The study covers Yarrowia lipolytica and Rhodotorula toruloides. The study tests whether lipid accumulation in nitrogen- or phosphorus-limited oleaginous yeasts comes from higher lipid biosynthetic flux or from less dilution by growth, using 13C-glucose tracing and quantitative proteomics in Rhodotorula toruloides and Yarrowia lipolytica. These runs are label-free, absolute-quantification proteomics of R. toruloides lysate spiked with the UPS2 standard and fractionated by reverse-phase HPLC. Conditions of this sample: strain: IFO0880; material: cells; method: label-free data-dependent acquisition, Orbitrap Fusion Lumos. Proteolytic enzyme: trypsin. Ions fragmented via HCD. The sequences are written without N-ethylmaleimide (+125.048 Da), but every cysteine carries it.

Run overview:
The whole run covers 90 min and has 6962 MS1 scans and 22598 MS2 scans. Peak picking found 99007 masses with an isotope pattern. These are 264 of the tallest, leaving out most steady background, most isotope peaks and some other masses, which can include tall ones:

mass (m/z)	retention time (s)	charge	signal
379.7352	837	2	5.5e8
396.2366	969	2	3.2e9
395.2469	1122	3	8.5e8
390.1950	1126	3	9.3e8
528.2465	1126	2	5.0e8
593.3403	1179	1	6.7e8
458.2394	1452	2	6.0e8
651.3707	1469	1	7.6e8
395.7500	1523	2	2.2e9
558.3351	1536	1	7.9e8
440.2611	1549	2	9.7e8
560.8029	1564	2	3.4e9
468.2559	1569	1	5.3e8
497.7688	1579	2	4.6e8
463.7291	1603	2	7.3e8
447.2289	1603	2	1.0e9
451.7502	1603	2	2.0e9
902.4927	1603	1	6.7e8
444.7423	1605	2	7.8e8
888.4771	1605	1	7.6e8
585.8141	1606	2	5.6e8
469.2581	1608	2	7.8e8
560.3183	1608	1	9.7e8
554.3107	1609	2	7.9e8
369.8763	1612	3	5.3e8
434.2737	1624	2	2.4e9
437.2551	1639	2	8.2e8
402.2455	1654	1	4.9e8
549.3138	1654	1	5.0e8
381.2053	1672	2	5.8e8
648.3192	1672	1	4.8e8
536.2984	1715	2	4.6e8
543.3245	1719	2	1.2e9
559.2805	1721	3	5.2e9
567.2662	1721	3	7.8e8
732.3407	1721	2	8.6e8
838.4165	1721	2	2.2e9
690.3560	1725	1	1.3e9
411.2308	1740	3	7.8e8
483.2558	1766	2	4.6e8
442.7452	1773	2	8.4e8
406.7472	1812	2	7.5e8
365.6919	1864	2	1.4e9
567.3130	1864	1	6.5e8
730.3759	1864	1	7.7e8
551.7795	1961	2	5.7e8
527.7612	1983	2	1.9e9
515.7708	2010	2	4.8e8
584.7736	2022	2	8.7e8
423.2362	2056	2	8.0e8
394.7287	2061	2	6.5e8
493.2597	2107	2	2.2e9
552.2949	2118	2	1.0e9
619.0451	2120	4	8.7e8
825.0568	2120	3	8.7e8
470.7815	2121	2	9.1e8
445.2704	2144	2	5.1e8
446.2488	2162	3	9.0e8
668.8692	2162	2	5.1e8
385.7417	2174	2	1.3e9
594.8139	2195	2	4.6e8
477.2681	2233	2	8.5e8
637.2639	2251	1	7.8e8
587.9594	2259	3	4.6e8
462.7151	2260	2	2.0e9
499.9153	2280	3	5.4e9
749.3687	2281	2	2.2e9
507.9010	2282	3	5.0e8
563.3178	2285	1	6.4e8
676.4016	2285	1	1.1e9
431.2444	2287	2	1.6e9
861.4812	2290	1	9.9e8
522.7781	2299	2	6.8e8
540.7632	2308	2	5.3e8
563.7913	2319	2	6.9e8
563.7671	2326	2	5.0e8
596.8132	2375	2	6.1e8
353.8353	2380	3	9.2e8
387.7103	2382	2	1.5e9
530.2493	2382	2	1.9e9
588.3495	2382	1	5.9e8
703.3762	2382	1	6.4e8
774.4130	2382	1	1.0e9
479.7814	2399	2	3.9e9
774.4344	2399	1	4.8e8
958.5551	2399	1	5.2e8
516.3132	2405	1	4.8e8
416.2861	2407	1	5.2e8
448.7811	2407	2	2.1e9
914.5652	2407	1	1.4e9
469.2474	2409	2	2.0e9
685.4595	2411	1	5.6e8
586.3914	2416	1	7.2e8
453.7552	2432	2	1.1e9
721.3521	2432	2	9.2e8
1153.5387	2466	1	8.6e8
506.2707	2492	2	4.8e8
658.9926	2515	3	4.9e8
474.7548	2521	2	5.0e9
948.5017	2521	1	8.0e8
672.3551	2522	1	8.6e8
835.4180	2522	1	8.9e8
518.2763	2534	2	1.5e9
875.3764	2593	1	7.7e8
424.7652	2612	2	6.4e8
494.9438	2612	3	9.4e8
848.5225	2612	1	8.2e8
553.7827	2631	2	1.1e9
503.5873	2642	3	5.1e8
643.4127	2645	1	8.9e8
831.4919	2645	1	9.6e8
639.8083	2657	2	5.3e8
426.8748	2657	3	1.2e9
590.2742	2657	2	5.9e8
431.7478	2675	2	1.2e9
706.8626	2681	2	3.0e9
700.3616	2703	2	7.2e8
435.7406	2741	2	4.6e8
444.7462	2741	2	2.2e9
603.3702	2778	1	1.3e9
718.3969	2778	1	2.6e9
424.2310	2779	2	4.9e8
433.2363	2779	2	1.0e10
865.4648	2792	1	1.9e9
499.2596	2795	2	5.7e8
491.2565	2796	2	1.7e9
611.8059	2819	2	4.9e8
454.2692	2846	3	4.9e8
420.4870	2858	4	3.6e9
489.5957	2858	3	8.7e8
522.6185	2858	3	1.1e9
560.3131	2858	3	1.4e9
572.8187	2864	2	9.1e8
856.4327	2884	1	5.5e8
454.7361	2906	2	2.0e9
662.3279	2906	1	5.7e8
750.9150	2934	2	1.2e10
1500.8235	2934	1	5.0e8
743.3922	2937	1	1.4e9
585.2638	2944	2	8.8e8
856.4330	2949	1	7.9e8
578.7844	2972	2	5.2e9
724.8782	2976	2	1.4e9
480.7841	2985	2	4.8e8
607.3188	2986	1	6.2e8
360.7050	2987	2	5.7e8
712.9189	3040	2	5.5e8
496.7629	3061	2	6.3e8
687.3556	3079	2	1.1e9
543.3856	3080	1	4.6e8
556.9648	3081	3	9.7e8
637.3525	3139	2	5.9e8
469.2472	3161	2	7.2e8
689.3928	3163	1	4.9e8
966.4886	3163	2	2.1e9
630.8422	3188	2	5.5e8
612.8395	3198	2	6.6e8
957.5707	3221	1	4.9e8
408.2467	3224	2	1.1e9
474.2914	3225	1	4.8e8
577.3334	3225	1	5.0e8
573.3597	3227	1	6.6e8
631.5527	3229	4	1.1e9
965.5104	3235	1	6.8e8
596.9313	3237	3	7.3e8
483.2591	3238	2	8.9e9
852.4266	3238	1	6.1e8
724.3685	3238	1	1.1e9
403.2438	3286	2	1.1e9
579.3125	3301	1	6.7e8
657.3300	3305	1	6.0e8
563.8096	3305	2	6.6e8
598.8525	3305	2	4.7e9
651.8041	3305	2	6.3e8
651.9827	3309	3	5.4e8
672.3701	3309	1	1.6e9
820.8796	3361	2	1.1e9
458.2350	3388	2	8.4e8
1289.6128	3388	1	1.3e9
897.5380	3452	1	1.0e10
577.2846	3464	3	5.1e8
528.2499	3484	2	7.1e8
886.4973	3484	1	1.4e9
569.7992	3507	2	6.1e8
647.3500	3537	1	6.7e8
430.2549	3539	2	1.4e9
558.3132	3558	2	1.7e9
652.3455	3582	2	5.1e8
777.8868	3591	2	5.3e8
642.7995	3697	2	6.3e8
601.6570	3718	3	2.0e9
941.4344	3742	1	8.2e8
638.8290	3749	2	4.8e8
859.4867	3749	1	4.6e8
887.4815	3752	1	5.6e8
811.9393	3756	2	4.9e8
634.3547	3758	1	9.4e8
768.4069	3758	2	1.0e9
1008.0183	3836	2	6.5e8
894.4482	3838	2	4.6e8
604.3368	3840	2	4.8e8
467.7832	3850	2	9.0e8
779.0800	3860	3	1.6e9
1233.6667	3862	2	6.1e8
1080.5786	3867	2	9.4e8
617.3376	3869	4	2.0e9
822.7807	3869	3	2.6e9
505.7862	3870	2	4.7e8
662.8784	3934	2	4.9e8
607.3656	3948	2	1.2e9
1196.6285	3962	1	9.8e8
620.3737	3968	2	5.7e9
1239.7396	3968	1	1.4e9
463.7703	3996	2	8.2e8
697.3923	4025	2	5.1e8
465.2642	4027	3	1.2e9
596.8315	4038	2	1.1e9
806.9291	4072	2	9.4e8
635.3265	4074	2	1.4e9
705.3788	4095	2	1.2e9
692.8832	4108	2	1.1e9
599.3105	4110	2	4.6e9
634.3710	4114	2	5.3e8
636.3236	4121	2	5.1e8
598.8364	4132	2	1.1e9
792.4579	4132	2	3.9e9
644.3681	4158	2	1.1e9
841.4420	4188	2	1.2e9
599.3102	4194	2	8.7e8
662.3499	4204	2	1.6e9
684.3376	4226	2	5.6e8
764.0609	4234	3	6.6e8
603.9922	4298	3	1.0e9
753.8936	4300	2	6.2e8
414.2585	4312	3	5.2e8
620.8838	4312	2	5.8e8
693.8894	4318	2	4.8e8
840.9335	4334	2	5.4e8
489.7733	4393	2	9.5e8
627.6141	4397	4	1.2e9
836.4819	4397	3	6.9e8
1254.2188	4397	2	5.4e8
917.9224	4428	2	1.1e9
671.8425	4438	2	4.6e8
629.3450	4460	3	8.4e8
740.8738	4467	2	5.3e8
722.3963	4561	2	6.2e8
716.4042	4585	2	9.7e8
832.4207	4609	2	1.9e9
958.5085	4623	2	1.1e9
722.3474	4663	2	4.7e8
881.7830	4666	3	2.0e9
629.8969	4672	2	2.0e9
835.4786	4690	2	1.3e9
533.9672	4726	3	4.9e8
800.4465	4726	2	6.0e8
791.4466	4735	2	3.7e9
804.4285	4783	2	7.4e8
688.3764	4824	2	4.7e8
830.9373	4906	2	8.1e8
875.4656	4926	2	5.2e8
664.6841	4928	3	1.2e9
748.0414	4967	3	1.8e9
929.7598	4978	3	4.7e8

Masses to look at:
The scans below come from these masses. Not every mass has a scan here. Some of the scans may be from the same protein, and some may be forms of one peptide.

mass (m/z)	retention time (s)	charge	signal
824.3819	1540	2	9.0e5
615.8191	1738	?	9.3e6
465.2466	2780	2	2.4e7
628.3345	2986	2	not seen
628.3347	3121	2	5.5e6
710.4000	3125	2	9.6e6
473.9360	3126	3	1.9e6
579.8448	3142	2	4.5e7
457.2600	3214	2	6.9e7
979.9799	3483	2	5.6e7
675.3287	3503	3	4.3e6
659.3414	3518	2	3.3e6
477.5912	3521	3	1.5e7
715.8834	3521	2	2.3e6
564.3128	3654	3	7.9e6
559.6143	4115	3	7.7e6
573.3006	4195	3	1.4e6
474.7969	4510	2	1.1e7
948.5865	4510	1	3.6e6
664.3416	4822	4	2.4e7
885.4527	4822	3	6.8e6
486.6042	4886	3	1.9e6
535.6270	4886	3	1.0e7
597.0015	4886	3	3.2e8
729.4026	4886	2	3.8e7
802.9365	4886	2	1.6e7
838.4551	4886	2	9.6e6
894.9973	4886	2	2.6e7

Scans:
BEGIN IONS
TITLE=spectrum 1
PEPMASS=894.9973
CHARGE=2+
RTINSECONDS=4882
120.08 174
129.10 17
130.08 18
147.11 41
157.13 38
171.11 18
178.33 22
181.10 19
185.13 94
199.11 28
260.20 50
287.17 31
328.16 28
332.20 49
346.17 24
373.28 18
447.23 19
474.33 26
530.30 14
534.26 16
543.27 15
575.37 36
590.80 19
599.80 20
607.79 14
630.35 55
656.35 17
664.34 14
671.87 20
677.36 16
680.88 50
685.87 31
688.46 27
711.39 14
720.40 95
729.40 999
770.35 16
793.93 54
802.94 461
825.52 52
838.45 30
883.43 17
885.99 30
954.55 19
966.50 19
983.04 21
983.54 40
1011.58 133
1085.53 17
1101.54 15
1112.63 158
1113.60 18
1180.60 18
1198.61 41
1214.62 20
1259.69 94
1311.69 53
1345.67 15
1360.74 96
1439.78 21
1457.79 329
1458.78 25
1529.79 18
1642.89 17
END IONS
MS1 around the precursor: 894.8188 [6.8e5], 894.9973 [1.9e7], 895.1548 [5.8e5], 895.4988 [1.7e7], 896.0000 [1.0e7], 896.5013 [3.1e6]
Peptide: LAFPTFTGEHLTTLIK
Estimated probability: 0.99
Alternatives: none
What each peak is: 120.08 -> F immonium, 129.10 -> y1-H2O, 130.08 -> y1-NH3, 147.11 -> y1, 157.13 -> a2, 171.11 -> internal PT-CO, 181.10 -> internal PT-H2O, 185.13 -> b2, 199.11 -> internal PT, 260.20 -> y2, 328.16 -> internal FPT-H2O, 332.20 -> b3, 346.17 -> internal FPT, 373.28 -> y3, 474.33 -> y4, 530.30 -> b5, 575.37 -> y5, 630.35 -> y11 2+, 671.87 -> y12-H2O 2+, 677.36 -> b6, 680.88 -> y12 2+, 688.46 -> y6, 720.40 -> y13-H2O 2+, 729.40 -> y13 2+, 793.93 -> y14-H2O 2+, 802.94 -> y14 2+, 825.52 -> y7, 838.45 -> y15 2+, 885.99 -> p-H2O 2+, 954.55 -> y8, 1011.58 -> y9, 1101.54 -> b10, 1112.63 -> y10, 1214.62 -> b11, 1259.69 -> y11, 1360.74 -> y12, 1439.78 -> y13-H2O, 1457.79 -> y13, 1529.79 -> b14, 1642.89 -> b15

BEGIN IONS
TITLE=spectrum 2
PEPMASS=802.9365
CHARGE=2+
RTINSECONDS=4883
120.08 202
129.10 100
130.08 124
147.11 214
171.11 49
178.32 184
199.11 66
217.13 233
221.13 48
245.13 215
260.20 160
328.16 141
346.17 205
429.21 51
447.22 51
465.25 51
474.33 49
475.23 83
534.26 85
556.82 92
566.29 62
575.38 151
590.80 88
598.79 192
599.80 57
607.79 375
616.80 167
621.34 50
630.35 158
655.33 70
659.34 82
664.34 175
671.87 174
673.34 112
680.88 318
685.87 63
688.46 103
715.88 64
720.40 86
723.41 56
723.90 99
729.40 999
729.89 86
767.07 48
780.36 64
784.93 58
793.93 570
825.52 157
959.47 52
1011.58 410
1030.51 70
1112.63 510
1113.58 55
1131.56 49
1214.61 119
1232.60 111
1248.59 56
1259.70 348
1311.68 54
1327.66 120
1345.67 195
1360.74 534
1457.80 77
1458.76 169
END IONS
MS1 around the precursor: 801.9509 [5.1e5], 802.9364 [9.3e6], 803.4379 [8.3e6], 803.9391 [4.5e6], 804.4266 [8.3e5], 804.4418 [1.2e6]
Against scan 1, the neutral mass is about 184.12 Da lighter. The two peak together, so the shorter may have broken off the longer in the ion source. Shared peaks include that scan's y9, y10, y11, y11 2+, y12, y12 2+, y13 and y13 2+. Shifted by that mass: that scan's b5 to 346.17 (b3 here), b11 to 1030.51 (b9 here), b14 to 1345.67 (b12 here), b15 to 1458.76 (b13 here).
Peptide: FPTFTGEHLTTLIK
Estimated probability: 0.99
Alternatives: none
What each peak is: 120.08 -> F immonium, 129.10 -> y1-H2O, 130.08 -> y1-NH3, 147.11 -> y1, 171.11 -> internal PT-CO, 199.11 -> internal PT, 217.13 -> a2, 245.13 -> b2, 260.20 -> y2, 328.16 -> b3-H2O, 346.17 -> b3, 447.22 -> internal PTFT, 474.33 -> y4, 475.23 -> b4-H2O, 556.82 -> y10 2+, 575.38 -> y5, 607.79 -> b11-H2O 2+, 616.80 -> b11 2+, 630.35 -> y11 2+, 664.34 -> b12-H2O 2+, 671.87 -> y12-H2O 2+, 673.34 -> b12 2+, 680.88 -> y12 2+, 688.46 -> y6, 720.40 -> y13-H2O 2+, 729.40 -> y13 2+, 729.89 -> b13 2+, 780.36 -> b7, 793.93 -> p-H2O 2+, 825.52 -> y7, 1011.58 -> y9, 1030.51 -> b9, 1112.63 -> y10, 1131.56 -> b10, 1232.60 -> b11, 1259.70 -> y11, 1327.66 -> b12-H2O, 1345.67 -> b12, 1360.74 -> y12, 1457.80 -> y13, 1458.76 -> b13

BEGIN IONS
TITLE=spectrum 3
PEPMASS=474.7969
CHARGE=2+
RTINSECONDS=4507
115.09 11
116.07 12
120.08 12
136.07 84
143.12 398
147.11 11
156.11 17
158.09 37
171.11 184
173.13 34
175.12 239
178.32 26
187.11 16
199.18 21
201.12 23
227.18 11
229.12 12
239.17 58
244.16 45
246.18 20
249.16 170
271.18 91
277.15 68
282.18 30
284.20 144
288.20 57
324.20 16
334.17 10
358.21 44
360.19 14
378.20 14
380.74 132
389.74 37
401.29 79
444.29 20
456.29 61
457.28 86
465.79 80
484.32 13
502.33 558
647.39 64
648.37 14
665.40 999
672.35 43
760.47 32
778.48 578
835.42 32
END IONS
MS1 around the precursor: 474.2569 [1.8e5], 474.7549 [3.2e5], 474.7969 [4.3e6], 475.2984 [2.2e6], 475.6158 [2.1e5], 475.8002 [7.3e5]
Peptide: GLLYTLLR
Estimated probability: 0.99
Alternatives: none
What each peak is: 136.07 -> Y immonium, 143.12 -> a2, 158.09 -> y1-NH3, 171.11 -> b2, 175.12 -> y1, 199.18 -> internal LL-CO, 227.18 -> internal LL, 249.16 -> internal LY-CO, 271.18 -> y2-NH3, 277.15 -> internal LY, 284.20 -> b3, 288.20 -> y2, 324.20 -> y5-H2O 2+, 360.19 -> internal LYT-H2O, 378.20 -> internal LYT, 380.74 -> y6-H2O 2+, 389.74 -> y6 2+, 401.29 -> y3, 465.79 -> p-H2O 2+, 484.32 -> y4-H2O, 502.33 -> y4, 647.39 -> y5-H2O, 648.37 -> y5-NH3, 665.40 -> y5, 760.47 -> y6-H2O, 778.48 -> y6

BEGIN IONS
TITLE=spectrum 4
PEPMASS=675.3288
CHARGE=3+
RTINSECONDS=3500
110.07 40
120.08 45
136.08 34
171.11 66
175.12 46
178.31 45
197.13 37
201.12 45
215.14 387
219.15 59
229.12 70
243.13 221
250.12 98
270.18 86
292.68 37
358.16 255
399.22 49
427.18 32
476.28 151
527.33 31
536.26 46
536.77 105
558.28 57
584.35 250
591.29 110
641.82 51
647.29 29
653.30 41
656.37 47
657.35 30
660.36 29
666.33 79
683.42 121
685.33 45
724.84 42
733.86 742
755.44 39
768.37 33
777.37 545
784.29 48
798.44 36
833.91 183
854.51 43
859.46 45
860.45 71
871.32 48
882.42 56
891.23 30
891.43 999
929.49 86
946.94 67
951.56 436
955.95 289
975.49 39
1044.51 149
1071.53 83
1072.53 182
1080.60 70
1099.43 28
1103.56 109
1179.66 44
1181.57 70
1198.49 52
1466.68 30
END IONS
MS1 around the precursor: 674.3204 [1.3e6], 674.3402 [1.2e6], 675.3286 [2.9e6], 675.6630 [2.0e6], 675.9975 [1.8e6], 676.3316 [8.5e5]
Peptide: LEDLSPSTHN[Deamidated]MDVPNVVR
Estimated probability: 0.99
Alternatives: none
What each peak is: 110.07 -> H immonium, 175.12 -> y1, 197.13 -> internal VP, 201.12 -> internal LS, 215.14 -> a2, 229.12 -> internal DL, 243.13 -> b2, 292.68 -> y5 2+, 358.16 -> b3, 558.28 -> b5, 584.35 -> y5, 591.29 -> y10 2+, 641.82 -> y11 2+, 683.42 -> y6, 685.33 -> y12 2+, 733.86 -> y13 2+, 768.37 -> y14-H2O 2+, 777.37 -> y14 2+, 833.91 -> y15 2+, 882.42 -> y16-H2O 2+, 891.43 -> y16 2+, 929.49 -> y8, 946.94 -> y17-H2O 2+, 955.95 -> y17 2+, 1044.51 -> y9, 1181.57 -> y10

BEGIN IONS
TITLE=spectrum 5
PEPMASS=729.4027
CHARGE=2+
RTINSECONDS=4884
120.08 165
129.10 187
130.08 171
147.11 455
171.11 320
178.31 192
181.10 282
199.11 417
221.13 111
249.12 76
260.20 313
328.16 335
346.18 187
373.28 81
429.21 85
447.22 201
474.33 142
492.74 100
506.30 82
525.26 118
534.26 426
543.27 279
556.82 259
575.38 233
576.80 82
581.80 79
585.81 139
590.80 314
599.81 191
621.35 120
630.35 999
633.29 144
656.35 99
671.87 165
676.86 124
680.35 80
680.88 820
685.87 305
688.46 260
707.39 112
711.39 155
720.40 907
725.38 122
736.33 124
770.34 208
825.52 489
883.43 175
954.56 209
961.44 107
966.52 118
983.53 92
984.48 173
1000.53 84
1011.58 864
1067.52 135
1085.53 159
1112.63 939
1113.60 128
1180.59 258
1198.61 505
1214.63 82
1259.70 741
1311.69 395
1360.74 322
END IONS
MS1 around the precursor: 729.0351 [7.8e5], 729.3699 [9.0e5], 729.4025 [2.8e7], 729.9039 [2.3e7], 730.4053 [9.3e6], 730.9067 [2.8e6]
Relative to scan 2, the neutral mass is about 147.07 Da lighter. The two peak together, so the shorter may have broken off the longer in the ion source. Shared peaks include scan 2's y7, y9, y10, y10 2+, y11, y11 2+, y12 and y12 2+. Moved by the same mass: that scan's b3 to 199.11 (b2 here), b7 to 633.29 (b6 here), b9 to 883.43 (b8 here), b10 to 984.48 (b9 here), b11 to 1085.53 (b10 here).
Peptide: PTFTGEHLTTLIK
Estimated probability: 0.99
Alternatives: none
What each peak is: 120.08 -> F immonium, 129.10 -> y1-H2O, 130.08 -> y1-NH3, 147.11 -> y1, 171.11 -> a2, 181.10 -> b2-H2O, 199.11 -> b2, 221.13 -> internal TF-CO, 249.12 -> internal TF, 260.20 -> y2, 328.16 -> b3-H2O, 346.18 -> b3, 373.28 -> y3, 429.21 -> b4-H2O, 447.22 -> b4, 474.33 -> y4, 492.74 -> b9 2+, 506.30 -> y9 2+, 534.26 -> b10-H2O 2+, 543.27 -> b10 2+, 556.82 -> y10 2+, 575.38 -> y5, 590.80 -> b11-H2O 2+, 599.81 -> b11 2+, 621.35 -> y11-H2O 2+, 630.35 -> y11 2+, 633.29 -> b6, 656.35 -> b12 2+, 671.87 -> y12-H2O 2+, 680.88 -> y12 2+, 688.46 -> y6, 720.40 -> p-H2O 2+, 770.34 -> b7, 825.52 -> y7, 883.43 -> b8, 954.56 -> y8, 984.48 -> b9, 1011.58 -> y9, 1067.52 -> b10-H2O, 1085.53 -> b10, 1112.63 -> y10, 1180.59 -> b11-H2O, 1198.61 -> b11, 1259.70 -> y11, 1311.69 -> b12, 1360.74 -> y12

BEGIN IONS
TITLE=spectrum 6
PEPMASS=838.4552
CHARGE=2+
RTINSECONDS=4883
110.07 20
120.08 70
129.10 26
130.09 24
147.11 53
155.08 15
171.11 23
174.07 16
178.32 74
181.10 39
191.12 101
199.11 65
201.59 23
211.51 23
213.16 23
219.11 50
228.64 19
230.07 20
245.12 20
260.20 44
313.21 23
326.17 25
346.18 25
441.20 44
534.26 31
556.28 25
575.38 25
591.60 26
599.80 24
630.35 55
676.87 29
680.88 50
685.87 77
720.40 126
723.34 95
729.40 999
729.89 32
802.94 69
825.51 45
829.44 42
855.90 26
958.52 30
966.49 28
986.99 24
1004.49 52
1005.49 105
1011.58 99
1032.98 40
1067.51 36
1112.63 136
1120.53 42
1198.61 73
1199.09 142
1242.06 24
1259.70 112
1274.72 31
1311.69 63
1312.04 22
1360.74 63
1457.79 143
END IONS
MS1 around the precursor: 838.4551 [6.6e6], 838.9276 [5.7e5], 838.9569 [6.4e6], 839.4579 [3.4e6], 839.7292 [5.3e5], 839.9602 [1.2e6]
Relative to scan 2, this peptide measures about 71.04 Da heavier. The two peak together, so the shorter may have broken off the longer in the ion source. Shared peaks include that scan's y9, y10, y11, y11 2+, y12, y12 2+, y13 and y13 2+.
Peptide: AFPTFTGEHLTTLIK
Estimated probability: 0.99
Alternatives: none
What each peak is: 110.07 -> H immonium, 120.08 -> F immonium, 129.10 -> y1-H2O, 130.09 -> y1-NH3, 147.11 -> y1, 171.11 -> internal PT-CO, 181.10 -> internal PT-H2O, 191.12 -> a2, 199.11 -> internal PT, 219.11 -> b2, 260.20 -> y2, 346.18 -> internal FPT, 575.38 -> y5, 630.35 -> y11 2+, 680.88 -> y12 2+, 720.40 -> y13-H2O 2+, 729.40 -> y13 2+, 802.94 -> y14 2+, 825.51 -> y7, 829.44 -> p-H2O 2+, 1011.58 -> y9, 1112.63 -> y10, 1259.70 -> y11, 1360.74 -> y12, 1457.79 -> y13

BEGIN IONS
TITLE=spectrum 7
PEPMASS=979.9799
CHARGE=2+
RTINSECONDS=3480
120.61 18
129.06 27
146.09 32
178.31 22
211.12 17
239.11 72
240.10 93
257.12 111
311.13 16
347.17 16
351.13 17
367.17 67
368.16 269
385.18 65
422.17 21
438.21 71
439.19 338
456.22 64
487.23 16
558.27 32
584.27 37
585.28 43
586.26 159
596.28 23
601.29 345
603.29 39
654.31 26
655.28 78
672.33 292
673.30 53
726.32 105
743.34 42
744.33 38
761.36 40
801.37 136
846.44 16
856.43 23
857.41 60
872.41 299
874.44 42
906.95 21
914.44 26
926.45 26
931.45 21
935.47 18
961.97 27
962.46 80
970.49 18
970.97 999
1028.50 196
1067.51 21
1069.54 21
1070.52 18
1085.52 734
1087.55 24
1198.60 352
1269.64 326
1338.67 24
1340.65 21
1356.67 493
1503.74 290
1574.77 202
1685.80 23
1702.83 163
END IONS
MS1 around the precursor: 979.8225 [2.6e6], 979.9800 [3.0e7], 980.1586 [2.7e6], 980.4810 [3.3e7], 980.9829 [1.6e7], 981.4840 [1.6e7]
Peptide: QQQAFSALGGVAEAPREEA
Estimated probability: 0.99
Alternatives: none
What each peak is: 239.11 -> b2-H2O, 240.10 -> b2-NH3, 257.12 -> b2, 347.17 -> internal QAF, 367.17 -> b3-H2O, 368.16 -> b3-NH3, 385.18 -> b3, 438.21 -> b4-H2O, 439.19 -> b4-NH3, 456.22 -> b4, 584.27 -> y5-NH3, 585.28 -> b5-H2O, 586.26 -> b5-NH3, 601.29 -> y5, 603.29 -> b5, 672.33 -> y6, 673.30 -> b6-NH3, 743.34 -> b7-H2O, 744.33 -> b7-NH3, 761.36 -> b7, 801.37 -> y7, 856.43 -> b8-H2O, 857.41 -> b8-NH3, 872.41 -> y8, 874.44 -> b8, 906.95 -> y18-H2O 2+, 914.44 -> b9-NH3, 926.45 -> b18-H2O 2+, 931.45 -> b9, 970.97 -> p-H2O 2+, 1028.50 -> y10, 1067.51 -> y11-H2O, 1069.54 -> b11-H2O, 1070.52 -> b11-NH3, 1085.52 -> y11, 1087.55 -> b11, 1198.60 -> y12, 1269.64 -> y13, 1338.67 -> y14-H2O, 1340.65 -> b14-H2O, 1356.67 -> y14, 1503.74 -> y15, 1574.77 -> y16, 1685.80 -> y17-NH3, 1702.83 -> y17

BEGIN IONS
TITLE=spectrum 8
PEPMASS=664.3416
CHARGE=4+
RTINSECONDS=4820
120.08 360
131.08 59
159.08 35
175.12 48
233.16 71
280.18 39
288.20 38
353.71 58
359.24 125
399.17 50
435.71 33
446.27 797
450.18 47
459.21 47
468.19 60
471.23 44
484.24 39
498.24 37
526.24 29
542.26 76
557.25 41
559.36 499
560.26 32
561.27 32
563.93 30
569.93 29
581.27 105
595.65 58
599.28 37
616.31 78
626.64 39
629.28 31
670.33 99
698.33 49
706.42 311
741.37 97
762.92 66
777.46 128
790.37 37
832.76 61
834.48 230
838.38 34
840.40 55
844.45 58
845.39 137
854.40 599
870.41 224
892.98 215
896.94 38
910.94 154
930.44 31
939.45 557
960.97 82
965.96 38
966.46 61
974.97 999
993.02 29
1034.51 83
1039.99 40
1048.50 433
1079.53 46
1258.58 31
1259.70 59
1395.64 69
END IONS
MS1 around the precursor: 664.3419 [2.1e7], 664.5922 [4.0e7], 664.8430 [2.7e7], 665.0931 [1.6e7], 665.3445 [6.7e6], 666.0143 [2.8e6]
Peptide: SAFNHLAEPYGAHPSQIGAFLSALR
Estimated probability: 0.99
Alternatives: none
What each peak is: 120.08 -> F immonium, 131.08 -> a2, 159.08 -> b2, 175.12 -> y1, 280.18 -> y5 2+, 288.20 -> y2, 353.71 -> y6 2+, 359.24 -> y3, 435.71 -> b8 2+, 446.27 -> y4, 484.24 -> b9 2+, 498.24 -> b14 3+, 526.24 -> internal PYGAH, 557.25 -> b5, 559.36 -> y5, 569.93 -> b16 3+, 595.65 -> y17 3+, 626.64 -> b18 3+, 670.33 -> b6, 698.33 -> b13 2+, 706.42 -> y6, 741.37 -> b7, 762.92 -> y15 2+, 777.46 -> y7, 790.37 -> b15 2+, 832.76 -> y23 3+, 834.48 -> y8, 844.45 -> y16 2+, 845.39 -> b16-H2O 2+, 854.40 -> b16 2+, 870.41 -> b8, 892.98 -> y17 2+, 910.94 -> b17 2+, 930.44 -> b18-H2O 2+, 939.45 -> b18 2+, 965.96 -> b19-H2O 2+, 966.46 -> b19-NH3 2+, 974.97 -> b19 2+, 993.02 -> y19 2+, 1039.99 -> b20-NH3 2+, 1048.50 -> b20 2+, 1258.58 -> b12, 1259.70 -> y12, 1395.64 -> b13

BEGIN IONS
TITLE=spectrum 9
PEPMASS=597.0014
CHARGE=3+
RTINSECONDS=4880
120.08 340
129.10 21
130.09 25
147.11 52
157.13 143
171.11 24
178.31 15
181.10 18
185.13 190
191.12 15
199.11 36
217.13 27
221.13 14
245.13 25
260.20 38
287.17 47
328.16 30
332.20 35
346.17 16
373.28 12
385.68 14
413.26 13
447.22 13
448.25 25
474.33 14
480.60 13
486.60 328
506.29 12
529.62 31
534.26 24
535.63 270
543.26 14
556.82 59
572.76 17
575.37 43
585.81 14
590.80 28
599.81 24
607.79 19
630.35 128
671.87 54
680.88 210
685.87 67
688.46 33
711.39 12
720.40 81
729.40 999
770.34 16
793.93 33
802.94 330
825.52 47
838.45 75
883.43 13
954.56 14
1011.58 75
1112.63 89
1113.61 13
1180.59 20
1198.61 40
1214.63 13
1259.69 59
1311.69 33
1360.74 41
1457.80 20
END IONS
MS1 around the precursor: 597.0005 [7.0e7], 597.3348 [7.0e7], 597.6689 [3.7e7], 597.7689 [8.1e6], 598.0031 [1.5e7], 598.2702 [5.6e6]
Same neutral mass as scan 1, in a different charge state and at about the same time. Shared peaks include scan 1's y11, y11 2+, y12, y12 2+, y13, y13 2+, y14 2+ and y15 2+.
Peptide: LAFPTFTGEHLTTLIK
Estimated probability: 0.99
Alternatives: none
What each peak is: 120.08 -> F immonium, 129.10 -> y1-H2O, 130.09 -> y1-NH3, 147.11 -> y1, 157.13 -> a2, 171.11 -> internal PT-CO, 181.10 -> internal PT-H2O, 185.13 -> b2, 199.11 -> internal PT, 217.13 -> internal FP-CO, 245.13 -> internal FP, 260.20 -> y2, 328.16 -> internal FPT-H2O, 332.20 -> b3, 346.17 -> internal FPT, 373.28 -> y3, 413.26 -> y7 2+, 447.22 -> internal PTFT, 474.33 -> y4, 486.60 -> y13 3+, 506.29 -> y9 2+, 535.63 -> y14 3+, 556.82 -> y10 2+, 575.37 -> y5, 630.35 -> y11 2+, 671.87 -> y12-H2O 2+, 680.88 -> y12 2+, 688.46 -> y6, 720.40 -> y13-H2O 2+, 729.40 -> y13 2+, 793.93 -> y14-H2O 2+, 802.94 -> y14 2+, 825.52 -> y7, 838.45 -> y15 2+, 954.56 -> y8, 1011.58 -> y9, 1112.63 -> y10, 1214.63 -> b11, 1259.69 -> y11, 1360.74 -> y12, 1457.80 -> y13

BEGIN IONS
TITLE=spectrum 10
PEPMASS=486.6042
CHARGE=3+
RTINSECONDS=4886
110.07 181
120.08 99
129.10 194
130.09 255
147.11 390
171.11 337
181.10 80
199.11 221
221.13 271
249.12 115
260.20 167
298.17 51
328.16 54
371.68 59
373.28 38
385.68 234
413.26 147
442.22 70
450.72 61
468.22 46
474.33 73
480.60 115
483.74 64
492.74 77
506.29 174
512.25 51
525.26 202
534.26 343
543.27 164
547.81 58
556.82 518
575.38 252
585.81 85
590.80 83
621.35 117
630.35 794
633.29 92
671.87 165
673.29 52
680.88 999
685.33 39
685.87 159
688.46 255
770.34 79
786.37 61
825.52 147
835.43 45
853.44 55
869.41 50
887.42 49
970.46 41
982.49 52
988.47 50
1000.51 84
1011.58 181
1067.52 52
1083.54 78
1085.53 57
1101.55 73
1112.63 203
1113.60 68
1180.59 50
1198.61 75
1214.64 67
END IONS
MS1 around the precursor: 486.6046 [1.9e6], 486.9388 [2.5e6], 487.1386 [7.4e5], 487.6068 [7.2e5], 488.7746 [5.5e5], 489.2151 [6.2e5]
The same neutral mass as scan 5, at another charge and at about the same time. The peaks in common include scan 5's y6, y7, y9, y9 2+, y10, y10 2+, y11 2+ and y12 2+.
Peptide: PTFTGEHLTTLIK
Estimated probability: 0.99
Alternatives: none
What each peak is: 110.07 -> H immonium, 120.08 -> F immonium, 129.10 -> y1-H2O, 130.09 -> y1-NH3, 147.11 -> y1, 171.11 -> a2, 181.10 -> b2-H2O, 199.11 -> b2, 221.13 -> internal TF-CO, 249.12 -> internal TF, 260.20 -> y2, 328.16 -> b3-H2O, 373.28 -> y3, 385.68 -> b7 2+, 413.26 -> y7 2+, 442.22 -> b8 2+, 474.33 -> y4, 480.60 -> p-H2O 3+, 483.74 -> b9-H2O 2+, 492.74 -> b9 2+, 506.29 -> y9 2+, 534.26 -> b10-H2O 2+, 543.27 -> b10 2+, 547.81 -> y10-H2O 2+, 556.82 -> y10 2+, 575.38 -> y5, 590.80 -> b11-H2O 2+, 621.35 -> y11-H2O 2+, 630.35 -> y11 2+, 633.29 -> b6, 671.87 -> y12-H2O 2+, 680.88 -> y12 2+, 688.46 -> y6, 770.34 -> b7, 825.52 -> y7, 1011.58 -> y9, 1067.52 -> b10-H2O, 1085.53 -> b10, 1112.63 -> y10, 1180.59 -> b11-H2O, 1198.61 -> b11

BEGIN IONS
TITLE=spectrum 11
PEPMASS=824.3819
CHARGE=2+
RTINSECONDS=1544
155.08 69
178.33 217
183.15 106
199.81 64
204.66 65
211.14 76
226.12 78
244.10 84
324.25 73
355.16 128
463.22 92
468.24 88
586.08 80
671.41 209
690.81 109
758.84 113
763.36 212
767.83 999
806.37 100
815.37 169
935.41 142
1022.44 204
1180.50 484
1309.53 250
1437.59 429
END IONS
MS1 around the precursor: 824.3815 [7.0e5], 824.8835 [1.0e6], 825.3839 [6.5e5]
Peptide: LPGAEGTSGDNSVSNSR
Estimated probability: 0.99
Alternatives: none
What each peak is: 155.08 -> internal PG, 183.15 -> a2, 211.14 -> b2, 226.12 -> internal PGA, 355.16 -> internal PGAE, 463.22 -> y4, 468.24 -> b5, 690.81 -> y14 2+, 758.84 -> y16-H2O 2+, 763.36 -> y7, 767.83 -> y16 2+, 815.37 -> p-H2O 2+, 935.41 -> y9, 1022.44 -> y10, 1180.50 -> y12, 1309.53 -> y13, 1437.59 -> y15

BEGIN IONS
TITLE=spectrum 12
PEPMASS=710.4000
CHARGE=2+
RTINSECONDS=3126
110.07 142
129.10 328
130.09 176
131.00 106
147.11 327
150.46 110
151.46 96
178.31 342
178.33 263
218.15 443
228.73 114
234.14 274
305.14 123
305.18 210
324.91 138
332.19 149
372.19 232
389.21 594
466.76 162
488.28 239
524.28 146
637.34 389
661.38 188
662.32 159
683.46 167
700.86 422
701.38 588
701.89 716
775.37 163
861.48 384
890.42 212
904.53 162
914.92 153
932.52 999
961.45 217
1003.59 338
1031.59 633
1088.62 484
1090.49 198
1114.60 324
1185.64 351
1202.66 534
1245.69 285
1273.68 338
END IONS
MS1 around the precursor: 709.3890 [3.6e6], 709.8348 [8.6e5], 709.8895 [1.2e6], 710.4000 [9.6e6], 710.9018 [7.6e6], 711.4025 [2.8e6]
Peptide: RVEYLSLAVGNAK
Estimated probability: 0.99
Alternatives: none
What each peak is: 129.10 -> y1-H2O, 130.09 -> y1-NH3, 147.11 -> y1, 218.15 -> y2, 332.19 -> y3, 372.19 -> y4-NH3, 389.21 -> y4, 466.76 -> b8 2+, 488.28 -> y5, 637.34 -> b12 2+, 661.38 -> b5, 701.89 -> p-NH3 2+, 861.48 -> b7, 904.53 -> a8, 932.52 -> b8, 1003.59 -> a9, 1031.59 -> b9, 1088.62 -> b10, 1185.64 -> b11-NH3, 1202.66 -> b11, 1245.69 -> y12-H2O, 1273.68 -> b12

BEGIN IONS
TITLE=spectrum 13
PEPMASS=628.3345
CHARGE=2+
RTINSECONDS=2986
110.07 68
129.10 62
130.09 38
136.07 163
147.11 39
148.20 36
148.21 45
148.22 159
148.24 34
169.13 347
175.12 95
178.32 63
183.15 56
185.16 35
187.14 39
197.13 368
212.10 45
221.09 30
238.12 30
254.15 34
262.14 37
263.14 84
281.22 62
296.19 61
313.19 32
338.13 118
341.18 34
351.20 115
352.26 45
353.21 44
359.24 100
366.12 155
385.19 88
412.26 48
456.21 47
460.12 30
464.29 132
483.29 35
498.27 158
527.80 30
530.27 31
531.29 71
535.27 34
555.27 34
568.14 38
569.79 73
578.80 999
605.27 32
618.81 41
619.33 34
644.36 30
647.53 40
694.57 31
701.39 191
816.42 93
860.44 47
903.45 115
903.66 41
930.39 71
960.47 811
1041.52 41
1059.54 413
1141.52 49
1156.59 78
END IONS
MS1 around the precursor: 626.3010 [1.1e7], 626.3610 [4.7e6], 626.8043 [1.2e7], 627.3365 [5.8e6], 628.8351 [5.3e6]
Peptide: VPVGSDGLGDIAR
Estimated probability: 0.99
Alternatives: none
What each peak is: 169.13 -> a2, 175.12 -> y1, 197.13 -> b2, 254.15 -> internal PVG, 296.19 -> b3, 341.18 -> internal PVGS, 351.20 -> y7 2+, 353.21 -> b4, 359.24 -> y3, 456.21 -> internal PVGSD, 530.27 -> y11 2+, 531.29 -> y5, 555.27 -> b6, 569.79 -> y12-H2O 2+, 578.80 -> y12 2+, 619.33 -> p-H2O 2+, 644.36 -> y6, 701.39 -> y7, 816.42 -> y8, 903.45 -> y9, 960.47 -> y10, 1041.52 -> y11-H2O, 1059.54 -> y11, 1156.59 -> y12

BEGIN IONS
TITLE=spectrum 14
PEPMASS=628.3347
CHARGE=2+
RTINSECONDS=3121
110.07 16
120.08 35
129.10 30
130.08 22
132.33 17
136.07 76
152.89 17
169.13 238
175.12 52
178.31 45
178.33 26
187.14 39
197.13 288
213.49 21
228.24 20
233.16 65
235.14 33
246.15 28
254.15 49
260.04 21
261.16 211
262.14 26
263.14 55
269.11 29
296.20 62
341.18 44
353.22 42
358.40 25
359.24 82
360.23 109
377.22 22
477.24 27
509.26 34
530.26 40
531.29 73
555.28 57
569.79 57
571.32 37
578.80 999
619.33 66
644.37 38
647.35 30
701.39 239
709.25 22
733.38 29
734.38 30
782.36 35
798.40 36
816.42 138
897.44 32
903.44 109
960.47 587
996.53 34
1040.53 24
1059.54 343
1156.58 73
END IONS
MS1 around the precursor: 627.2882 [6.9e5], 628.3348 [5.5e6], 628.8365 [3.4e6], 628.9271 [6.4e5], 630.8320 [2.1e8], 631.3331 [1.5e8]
Same precursor as scan 13, but 2 min later. The peaks in common include that scan's y6, y7, y8, y9, y10, y11, y12 and y12 2+.
Peptide: VPVGSDGLGDIAR
Estimated probability: 0.99
Alternatives: none
What each peak is: 169.13 -> a2, 175.12 -> y1, 197.13 -> b2, 246.15 -> y2, 254.15 -> internal PVG, 296.20 -> b3, 341.18 -> internal PVGS, 353.22 -> b4, 359.24 -> y3, 531.29 -> y5, 555.28 -> b6, 569.79 -> y12-H2O 2+, 578.80 -> y12 2+, 619.33 -> p-H2O 2+, 644.37 -> y6, 701.39 -> y7, 816.42 -> y8, 903.44 -> y9, 960.47 -> y10, 1059.54 -> y11, 1156.58 -> y12

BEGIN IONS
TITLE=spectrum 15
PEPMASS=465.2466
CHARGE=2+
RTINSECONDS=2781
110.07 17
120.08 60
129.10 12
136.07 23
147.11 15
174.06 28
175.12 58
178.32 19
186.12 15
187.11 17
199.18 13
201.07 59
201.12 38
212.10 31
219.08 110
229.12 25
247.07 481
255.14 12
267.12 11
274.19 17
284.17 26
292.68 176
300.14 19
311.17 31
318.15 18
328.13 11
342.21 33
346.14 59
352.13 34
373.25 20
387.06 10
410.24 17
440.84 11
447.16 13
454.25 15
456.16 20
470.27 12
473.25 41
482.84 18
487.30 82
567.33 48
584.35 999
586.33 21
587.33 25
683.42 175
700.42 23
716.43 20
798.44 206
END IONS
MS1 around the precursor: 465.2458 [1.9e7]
Against scan 4, this peptide measures about 1094.49 Da lighter. The peaks in common include that scan's y1, y5, y5 2+ and y6.
Peptide: MDVPNVVR
Estimated probability: 0.99
Alternatives: none
What each peak is: 175.12 -> y1, 212.10 -> internal PN, 219.08 -> a2, 247.07 -> b2, 274.19 -> y2, 284.17 -> y5-NH3 2+, 292.68 -> y5 2+, 311.17 -> internal VPN, 318.15 -> a3, 328.13 -> b3-H2O, 342.21 -> y6 2+, 346.14 -> b3, 373.25 -> y3, 410.24 -> internal VPNV, 470.27 -> y4-NH3, 487.30 -> y4, 567.33 -> y5-NH3, 584.35 -> y5, 683.42 -> y6, 798.44 -> y7

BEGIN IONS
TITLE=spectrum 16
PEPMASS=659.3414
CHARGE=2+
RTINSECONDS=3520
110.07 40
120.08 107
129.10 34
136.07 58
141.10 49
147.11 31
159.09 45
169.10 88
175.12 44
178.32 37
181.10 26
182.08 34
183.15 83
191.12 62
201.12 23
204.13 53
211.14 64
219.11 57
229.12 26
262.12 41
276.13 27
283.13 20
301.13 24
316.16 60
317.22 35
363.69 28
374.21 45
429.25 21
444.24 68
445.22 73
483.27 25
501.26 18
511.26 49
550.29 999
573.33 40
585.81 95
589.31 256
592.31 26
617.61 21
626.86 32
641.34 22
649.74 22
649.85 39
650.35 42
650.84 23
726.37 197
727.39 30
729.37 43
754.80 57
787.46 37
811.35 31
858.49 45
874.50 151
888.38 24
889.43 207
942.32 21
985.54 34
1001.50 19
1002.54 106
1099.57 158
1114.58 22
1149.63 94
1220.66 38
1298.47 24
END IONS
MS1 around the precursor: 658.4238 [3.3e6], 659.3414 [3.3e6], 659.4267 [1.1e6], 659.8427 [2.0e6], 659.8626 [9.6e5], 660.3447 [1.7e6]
Peptide: FAPIYHPSMVR
Estimated probability: 0.99
Alternatives: none
What each peak is: 110.07 -> H immonium, 120.08 -> F immonium, 136.07 -> Y immonium, 141.10 -> internal AP-CO, 169.10 -> internal AP, 175.12 -> y1, 183.15 -> internal PI-CO, 191.12 -> a2, 211.14 -> internal PI, 219.11 -> b2, 301.13 -> internal YH, 316.16 -> b3, 363.69 -> y6 2+, 374.21 -> internal PIY, 429.25 -> b4, 445.22 -> y7 2+, 511.26 -> internal PIYH, 550.29 -> y9 2+, 585.81 -> y10 2+, 589.31 -> y5, 592.31 -> b5, 726.37 -> y6, 729.37 -> b6, 889.43 -> y7, 1099.57 -> y9

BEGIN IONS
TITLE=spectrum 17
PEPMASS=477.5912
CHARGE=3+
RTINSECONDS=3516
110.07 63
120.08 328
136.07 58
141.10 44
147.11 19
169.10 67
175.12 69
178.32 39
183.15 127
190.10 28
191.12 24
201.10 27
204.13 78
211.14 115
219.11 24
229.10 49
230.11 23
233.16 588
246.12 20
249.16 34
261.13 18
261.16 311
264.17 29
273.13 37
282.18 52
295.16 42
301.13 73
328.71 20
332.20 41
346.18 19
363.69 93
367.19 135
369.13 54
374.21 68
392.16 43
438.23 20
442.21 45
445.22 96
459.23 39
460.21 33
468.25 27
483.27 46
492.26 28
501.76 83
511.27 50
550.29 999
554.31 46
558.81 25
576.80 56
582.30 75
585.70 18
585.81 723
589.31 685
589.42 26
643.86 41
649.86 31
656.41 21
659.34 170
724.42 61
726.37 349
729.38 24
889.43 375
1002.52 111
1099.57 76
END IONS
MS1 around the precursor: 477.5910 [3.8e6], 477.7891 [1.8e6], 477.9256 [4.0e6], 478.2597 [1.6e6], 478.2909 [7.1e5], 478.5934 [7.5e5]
Relative to scan 16, the neutral mass is about 113.08 Da heavier. The peaks in common include scan 16's y5, y6, y6 2+, y7, y7 2+, y9, y9 2+ and y10 2+. Shifted by that mass: that scan's b2 to 332.20 (b3 here).
Peptide: LFAPIYHPSMVR
Estimated probability: 0.99
Alternatives: none
What each peak is: 110.07 -> H immonium, 120.08 -> F immonium, 136.07 -> Y immonium, 141.10 -> internal AP-CO, 169.10 -> internal AP, 175.12 -> y1, 183.15 -> internal PI-CO, 191.12 -> internal FA-CO, 211.14 -> internal PI, 219.11 -> internal FA, 233.16 -> a2, 261.16 -> b2, 273.13 -> internal YH-CO, 282.18 -> internal API, 295.16 -> y5 2+, 301.13 -> internal YH, 332.20 -> b3, 363.69 -> y6 2+, 367.19 -> y9 3+, 374.21 -> internal PIY, 445.22 -> y7 2+, 492.26 -> y4, 501.76 -> y8 2+, 511.27 -> internal PIYH, 550.29 -> y9 2+, 576.80 -> y10-H2O 2+, 585.81 -> y10 2+, 589.31 -> y5, 659.34 -> y11 2+, 726.37 -> y6, 889.43 -> y7, 1002.52 -> y8, 1099.57 -> y9

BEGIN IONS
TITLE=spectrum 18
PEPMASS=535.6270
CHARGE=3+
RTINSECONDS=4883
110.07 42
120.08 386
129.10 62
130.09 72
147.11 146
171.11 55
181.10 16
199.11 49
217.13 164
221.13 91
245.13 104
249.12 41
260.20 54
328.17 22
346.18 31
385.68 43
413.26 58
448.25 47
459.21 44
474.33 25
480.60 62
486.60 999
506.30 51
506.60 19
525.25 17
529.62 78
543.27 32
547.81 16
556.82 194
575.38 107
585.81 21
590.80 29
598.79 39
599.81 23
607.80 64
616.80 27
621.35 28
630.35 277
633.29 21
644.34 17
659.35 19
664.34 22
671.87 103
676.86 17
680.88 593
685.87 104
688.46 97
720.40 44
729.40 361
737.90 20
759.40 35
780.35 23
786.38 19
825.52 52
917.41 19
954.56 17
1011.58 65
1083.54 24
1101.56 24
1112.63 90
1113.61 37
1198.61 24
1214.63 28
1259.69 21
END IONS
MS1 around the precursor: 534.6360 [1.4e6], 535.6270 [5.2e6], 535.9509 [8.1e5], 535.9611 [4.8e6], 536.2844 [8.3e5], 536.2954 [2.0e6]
The same neutral mass as scan 2, in a different charge state and at about the same time. Shared peaks include scan 2's y7, y9, y10, y10 2+, y11, y11 2+, y12 2+ and y13 2+.
Peptide: FPTFTGEHLTTLIK
Estimated probability: 0.99
Alternatives: none
What each peak is: 110.07 -> H immonium, 120.08 -> F immonium, 129.10 -> y1-H2O, 130.09 -> y1-NH3, 147.11 -> y1, 171.11 -> internal PT-CO, 181.10 -> internal PT-H2O, 199.11 -> internal PT, 217.13 -> a2, 221.13 -> internal TF-CO, 245.13 -> b2, 249.12 -> internal TF, 260.20 -> y2, 328.17 -> b3-H2O, 346.18 -> b3, 413.26 -> y7 2+, 459.21 -> b8 2+, 474.33 -> y4, 486.60 -> y13 3+, 506.30 -> y9 2+, 529.62 -> p-H2O 3+, 547.81 -> y10-H2O 2+, 556.82 -> y10 2+, 575.38 -> y5, 607.80 -> b11-H2O 2+, 616.80 -> b11 2+, 621.35 -> y11-H2O 2+, 630.35 -> y11 2+, 633.29 -> internal PTFTGE, 664.34 -> b12-H2O 2+, 671.87 -> y12-H2O 2+, 680.88 -> y12 2+, 688.46 -> y6, 720.40 -> y13-H2O 2+, 729.40 -> y13 2+, 780.35 -> b7, 825.52 -> y7, 917.41 -> b8, 954.56 -> y8, 1011.58 -> y9, 1112.63 -> y10, 1259.69 -> y11

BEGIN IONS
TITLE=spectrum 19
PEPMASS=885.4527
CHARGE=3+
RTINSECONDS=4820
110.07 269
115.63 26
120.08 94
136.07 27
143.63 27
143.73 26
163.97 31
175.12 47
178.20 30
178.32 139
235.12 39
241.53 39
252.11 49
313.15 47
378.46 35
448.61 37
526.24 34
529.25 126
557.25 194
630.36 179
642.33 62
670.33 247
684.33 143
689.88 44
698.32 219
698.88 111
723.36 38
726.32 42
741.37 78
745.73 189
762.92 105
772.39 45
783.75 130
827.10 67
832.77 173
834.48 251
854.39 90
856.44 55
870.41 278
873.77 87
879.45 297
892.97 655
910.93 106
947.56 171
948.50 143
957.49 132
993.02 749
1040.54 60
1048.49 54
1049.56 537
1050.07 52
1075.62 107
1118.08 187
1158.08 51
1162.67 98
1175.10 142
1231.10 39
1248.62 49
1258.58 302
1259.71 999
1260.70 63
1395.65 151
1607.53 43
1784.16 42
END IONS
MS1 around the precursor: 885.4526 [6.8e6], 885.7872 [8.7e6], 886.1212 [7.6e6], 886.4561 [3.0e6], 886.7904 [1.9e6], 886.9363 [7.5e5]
The same neutral mass as scan 8, in a different charge state and at about the same time. Recurring here: scan 8's b20 2+, y1, y8, y12, y15 2+, y17 2+, y19 2+ and y23 3+.
Peptide: SAFNHLAEPYGAHPSQIGAFLSALR
Estimated probability: 0.99
Alternatives: none
What each peak is: 110.07 -> H immonium, 120.08 -> F immonium, 136.07 -> Y immonium, 175.12 -> y1, 235.12 -> internal HP, 252.11 -> internal NH, 313.15 -> internal PSQ, 526.24 -> internal PYGAH, 529.25 -> a5, 557.25 -> b5, 630.36 -> y12 2+, 642.33 -> a6, 670.33 -> b6, 689.88 -> y13-H2O 2+, 698.32 -> b13 2+, 698.88 -> y13 2+, 723.36 -> b7-H2O, 741.37 -> b7, 762.92 -> y15 2+, 832.77 -> y23 3+, 834.48 -> y8, 854.39 -> b16 2+, 856.44 -> y24 3+, 870.41 -> b8, 879.45 -> p-H2O 3+, 892.97 -> y17 2+, 910.93 -> b17 2+, 947.56 -> y9, 957.49 -> y18 2+, 993.02 -> y19 2+, 1040.54 -> y20-H2O 2+, 1048.49 -> b20 2+, 1049.56 -> y20 2+, 1075.62 -> y10, 1118.08 -> y21 2+, 1162.67 -> y11, 1175.10 -> y22 2+, 1258.58 -> b12, 1259.71 -> y12, 1395.65 -> b13

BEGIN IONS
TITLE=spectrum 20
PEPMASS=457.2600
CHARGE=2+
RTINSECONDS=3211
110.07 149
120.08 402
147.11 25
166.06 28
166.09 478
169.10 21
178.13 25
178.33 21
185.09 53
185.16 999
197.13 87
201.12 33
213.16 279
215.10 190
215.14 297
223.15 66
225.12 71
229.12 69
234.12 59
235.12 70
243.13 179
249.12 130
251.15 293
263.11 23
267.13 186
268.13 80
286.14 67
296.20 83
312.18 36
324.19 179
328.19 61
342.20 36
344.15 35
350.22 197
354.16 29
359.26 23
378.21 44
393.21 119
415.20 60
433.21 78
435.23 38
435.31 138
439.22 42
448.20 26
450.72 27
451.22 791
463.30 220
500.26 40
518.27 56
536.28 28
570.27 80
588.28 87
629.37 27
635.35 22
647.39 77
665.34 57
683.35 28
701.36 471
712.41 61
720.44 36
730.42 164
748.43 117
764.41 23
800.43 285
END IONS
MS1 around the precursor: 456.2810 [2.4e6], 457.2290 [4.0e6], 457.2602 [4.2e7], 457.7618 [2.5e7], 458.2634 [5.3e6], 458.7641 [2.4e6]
Peptide: LVLHPSTF
Estimated probability: 0.99
Alternatives: none
What each peak is: 110.07 -> H immonium, 120.08 -> F immonium, 166.09 -> y1, 185.09 -> internal PS, 185.16 -> a2, 213.16 -> b2, 223.15 -> internal LH-CO, 235.12 -> internal HP, 249.12 -> y2-H2O, 251.15 -> internal LH, 267.13 -> y2, 268.13 -> internal PST-H2O, 286.14 -> internal PST, 350.22 -> internal VLH, 354.16 -> y3, 433.21 -> y4-H2O, 435.23 -> internal LHPS, 435.31 -> a4, 451.22 -> y4, 463.30 -> b4, 570.27 -> y5-H2O, 588.28 -> y5, 629.37 -> b6-H2O, 647.39 -> b6, 683.35 -> y6-H2O, 701.36 -> y6, 720.44 -> a7, 730.42 -> b7-H2O, 748.43 -> b7, 800.43 -> y7

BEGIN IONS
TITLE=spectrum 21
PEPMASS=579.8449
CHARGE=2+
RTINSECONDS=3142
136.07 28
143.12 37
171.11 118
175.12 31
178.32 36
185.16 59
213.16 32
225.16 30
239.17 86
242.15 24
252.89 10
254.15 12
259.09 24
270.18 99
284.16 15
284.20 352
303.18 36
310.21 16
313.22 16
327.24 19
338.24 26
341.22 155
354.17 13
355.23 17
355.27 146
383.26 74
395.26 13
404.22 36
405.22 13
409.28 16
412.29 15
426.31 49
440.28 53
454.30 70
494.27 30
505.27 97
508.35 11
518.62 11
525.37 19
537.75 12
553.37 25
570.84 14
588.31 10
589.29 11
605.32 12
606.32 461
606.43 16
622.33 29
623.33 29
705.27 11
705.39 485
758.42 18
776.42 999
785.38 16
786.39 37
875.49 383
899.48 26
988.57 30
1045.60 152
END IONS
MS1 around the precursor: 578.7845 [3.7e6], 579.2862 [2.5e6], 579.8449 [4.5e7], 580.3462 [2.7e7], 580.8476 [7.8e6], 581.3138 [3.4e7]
Peptide: IGLVAVTTTGAR
Estimated probability: 0.99
Alternatives: none
What each peak is: 143.12 -> a2, 171.11 -> b2, 175.12 -> y1, 185.16 -> internal LV-CO, 213.16 -> internal LV, 270.18 -> internal GLV, 284.20 -> b3, 303.18 -> y3, 341.22 -> internal GLVA, 355.27 -> a4, 383.26 -> b4, 404.22 -> y4, 426.31 -> a5, 454.30 -> b5, 505.27 -> y5, 525.37 -> a6, 553.37 -> b6, 570.84 -> p-H2O 2+, 588.31 -> y6-H2O, 589.29 -> y6-NH3, 606.32 -> y6, 705.39 -> y7, 758.42 -> y8-H2O, 776.42 -> y8, 875.49 -> y9, 988.57 -> y10, 1045.60 -> y11

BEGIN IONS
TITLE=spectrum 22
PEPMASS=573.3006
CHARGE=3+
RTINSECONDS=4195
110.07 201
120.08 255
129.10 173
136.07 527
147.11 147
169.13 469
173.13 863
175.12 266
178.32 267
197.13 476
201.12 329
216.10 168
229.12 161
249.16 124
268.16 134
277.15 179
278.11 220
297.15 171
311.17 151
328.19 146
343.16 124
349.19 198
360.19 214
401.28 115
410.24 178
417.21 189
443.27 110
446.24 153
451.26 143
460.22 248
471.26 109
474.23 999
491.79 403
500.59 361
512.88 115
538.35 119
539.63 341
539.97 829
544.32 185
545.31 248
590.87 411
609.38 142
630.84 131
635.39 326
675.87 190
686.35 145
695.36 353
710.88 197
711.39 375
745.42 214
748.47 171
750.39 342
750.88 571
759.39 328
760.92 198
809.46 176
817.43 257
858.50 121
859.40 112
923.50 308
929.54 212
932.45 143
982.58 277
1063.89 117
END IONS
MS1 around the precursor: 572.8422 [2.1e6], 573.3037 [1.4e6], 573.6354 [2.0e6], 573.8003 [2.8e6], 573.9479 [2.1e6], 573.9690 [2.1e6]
Peptide: SLQEDYPHIALYLR
Estimated probability: 0.99
Alternatives: none
What each peak is: 110.07 -> H immonium, 136.07 -> Y immonium, 173.13 -> a2, 175.12 -> y1, 201.12 -> b2, 311.17 -> b3-H2O, 443.27 -> y7 2+, 451.26 -> y3, 491.79 -> y8 2+, 630.84 -> y10 2+, 635.39 -> y5, 686.35 -> y11-H2O 2+, 695.36 -> y11 2+, 748.47 -> y6, 750.39 -> y12-H2O 2+, 750.88 -> y12-NH3 2+, 759.39 -> y12 2+, 982.58 -> y8

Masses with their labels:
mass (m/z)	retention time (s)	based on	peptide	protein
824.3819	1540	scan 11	LPGAEGTSGDNSVSNSR	BY PROTMAP: gi|342319048|gb|EGU11000.1| putative DNA-binding protein cre-1 [Rhodotorula glutinis ATCC 204091] (A0A0K3CPK2)
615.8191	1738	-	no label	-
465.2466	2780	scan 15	MDVPNVVR	Eukaryotic translation initiation factor 5A (A0A2S9ZZ14)
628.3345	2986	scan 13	VPVGSDGLGDIAR	branched-chain-amino-acid transaminase (A0A2T0A8C0)
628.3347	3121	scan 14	VPVGSDGLGDIAR	branched-chain-amino-acid transaminase (A0A2T0A8C0)
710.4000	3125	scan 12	RVEYLSLAVGNAK	BY PROTMAP: gi|342321222|gb|EGU13157.1| Nucleoporin [Rhodotorula glutinis ATCC 204091] (A0A0K3CK19)
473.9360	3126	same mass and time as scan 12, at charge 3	RVEYLSLAVGNAK	BY PROTMAP: gi|342321222|gb|EGU13157.1| Nucleoporin [Rhodotorula glutinis ATCC 204091] (A0A0K3CK19)
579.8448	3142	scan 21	IGLVAVTTTGAR	BY PROTMAP: gi|342321222|gb|EGU13157.1| Nucleoporin [Rhodotorula glutinis ATCC 204091] (A0A0K3CK19)
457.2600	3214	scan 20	LVLHPSTF	Anthranilate phosphoribosyltransferase (A0A511KJX0)
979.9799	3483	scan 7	QQQAFSALGGVAEAPREEA	BY PROTMAP: gi|342319048|gb|EGU11000.1| putative DNA-binding protein cre-1 [Rhodotorula glutinis ATCC 204091] (A0A0K3CPK2)
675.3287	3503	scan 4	LEDLSPSTHN[Deamidated]MDVPNVVR	Eukaryotic translation initiation factor 5A (A0A2S9ZZ14)
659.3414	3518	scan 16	FAPIYHPSMVR	Anthranilate phosphoribosyltransferase (A0A511KJX0)
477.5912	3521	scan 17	LFAPIYHPSMVR	Anthranilate phosphoribosyltransferase (A0A511KJX0)
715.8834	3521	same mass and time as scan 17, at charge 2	LFAPIYHPSMVR	Anthranilate phosphoribosyltransferase (A0A511KJX0)
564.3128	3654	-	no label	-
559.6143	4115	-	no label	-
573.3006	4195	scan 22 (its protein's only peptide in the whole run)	SLQEDYPHIALYLR	Ankyrin repeat-containing domain protein (A0A0K3C7N9) (rests on one peptide)
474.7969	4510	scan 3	GLLYTLLR	BY PROTMAP: gi|342321222|gb|EGU13157.1| Nucleoporin [Rhodotorula glutinis ATCC 204091] (A0A0K3CK19)
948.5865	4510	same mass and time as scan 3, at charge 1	GLLYTLLR	BY PROTMAP: gi|342321222|gb|EGU13157.1| Nucleoporin [Rhodotorula glutinis ATCC 204091] (A0A0K3CK19)
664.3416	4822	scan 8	SAFNHLAEPYGAHPSQIGAFLSALR	Anthranilate phosphoribosyltransferase (A0A511KJX0)
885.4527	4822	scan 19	SAFNHLAEPYGAHPSQIGAFLSALR	Anthranilate phosphoribosyltransferase (A0A511KJX0)
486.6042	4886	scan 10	PTFTGEHLTTLIK	branched-chain-amino-acid transaminase (A0A2T0A8C0)
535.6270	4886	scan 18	FPTFTGEHLTTLIK	branched-chain-amino-acid transaminase (A0A2T0A8C0)
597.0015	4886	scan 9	LAFPTFTGEHLTTLIK	branched-chain-amino-acid transaminase (A0A2T0A8C0)
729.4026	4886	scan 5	PTFTGEHLTTLIK	branched-chain-amino-acid transaminase (A0A2T0A8C0)
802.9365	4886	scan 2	FPTFTGEHLTTLIK	branched-chain-amino-acid transaminase (A0A2T0A8C0)
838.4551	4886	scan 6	AFPTFTGEHLTTLIK	branched-chain-amino-acid transaminase (A0A2T0A8C0)
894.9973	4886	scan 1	LAFPTFTGEHLTTLIK	branched-chain-amino-acid transaminase (A0A2T0A8C0)

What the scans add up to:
- Scans 1, 2, 5, 6, 9, 10, 13, 14 and 18: 5 peptides of branched-chain-amino-acid transaminase (AAT19DRAFT_14610, A0A2T0A8C0). These scans cover residues 173-188 and 411-423 of its 447 residues.
- Scans 3, 12 and 21: 3 peptides of BY PROTMAP: gi|342321222|gb|EGU13157.1| Nucleoporin [Rhodotorula glutinis ATCC 204091] (FGENESH: predicted gene_12.65, A0A0K3CK19). These scans cover residues 856-863, 929-940 and 1646-1658 of its 1940 residues.
- Scans 4 and 15: 2 peptides of Eukaryotic translation initiation factor 5A (AAT19DRAFT_10527, A0A2S9ZZ14). These scans cover residues 73-90 of its 159 residues.
- Scans 7 and 11: 2 peptides of BY PROTMAP: gi|342319048|gb|EGU11000.1| putative DNA-binding protein cre-1 [Rhodotorula glutinis ATCC 204091] (FGENESH: predicted gene_14.38, A0A0K3CPK2). These scans cover residues 596-612 and 710-728 of its 728 residues.
- Scans 8, 16, 17, 19 and 20: 4 peptides of Anthranilate phosphoribosyltransferase (Rt10032_c10g4232, A0A511KJX0). These scans cover residues 48-55, 62-86 and 197-208 of its 400 residues.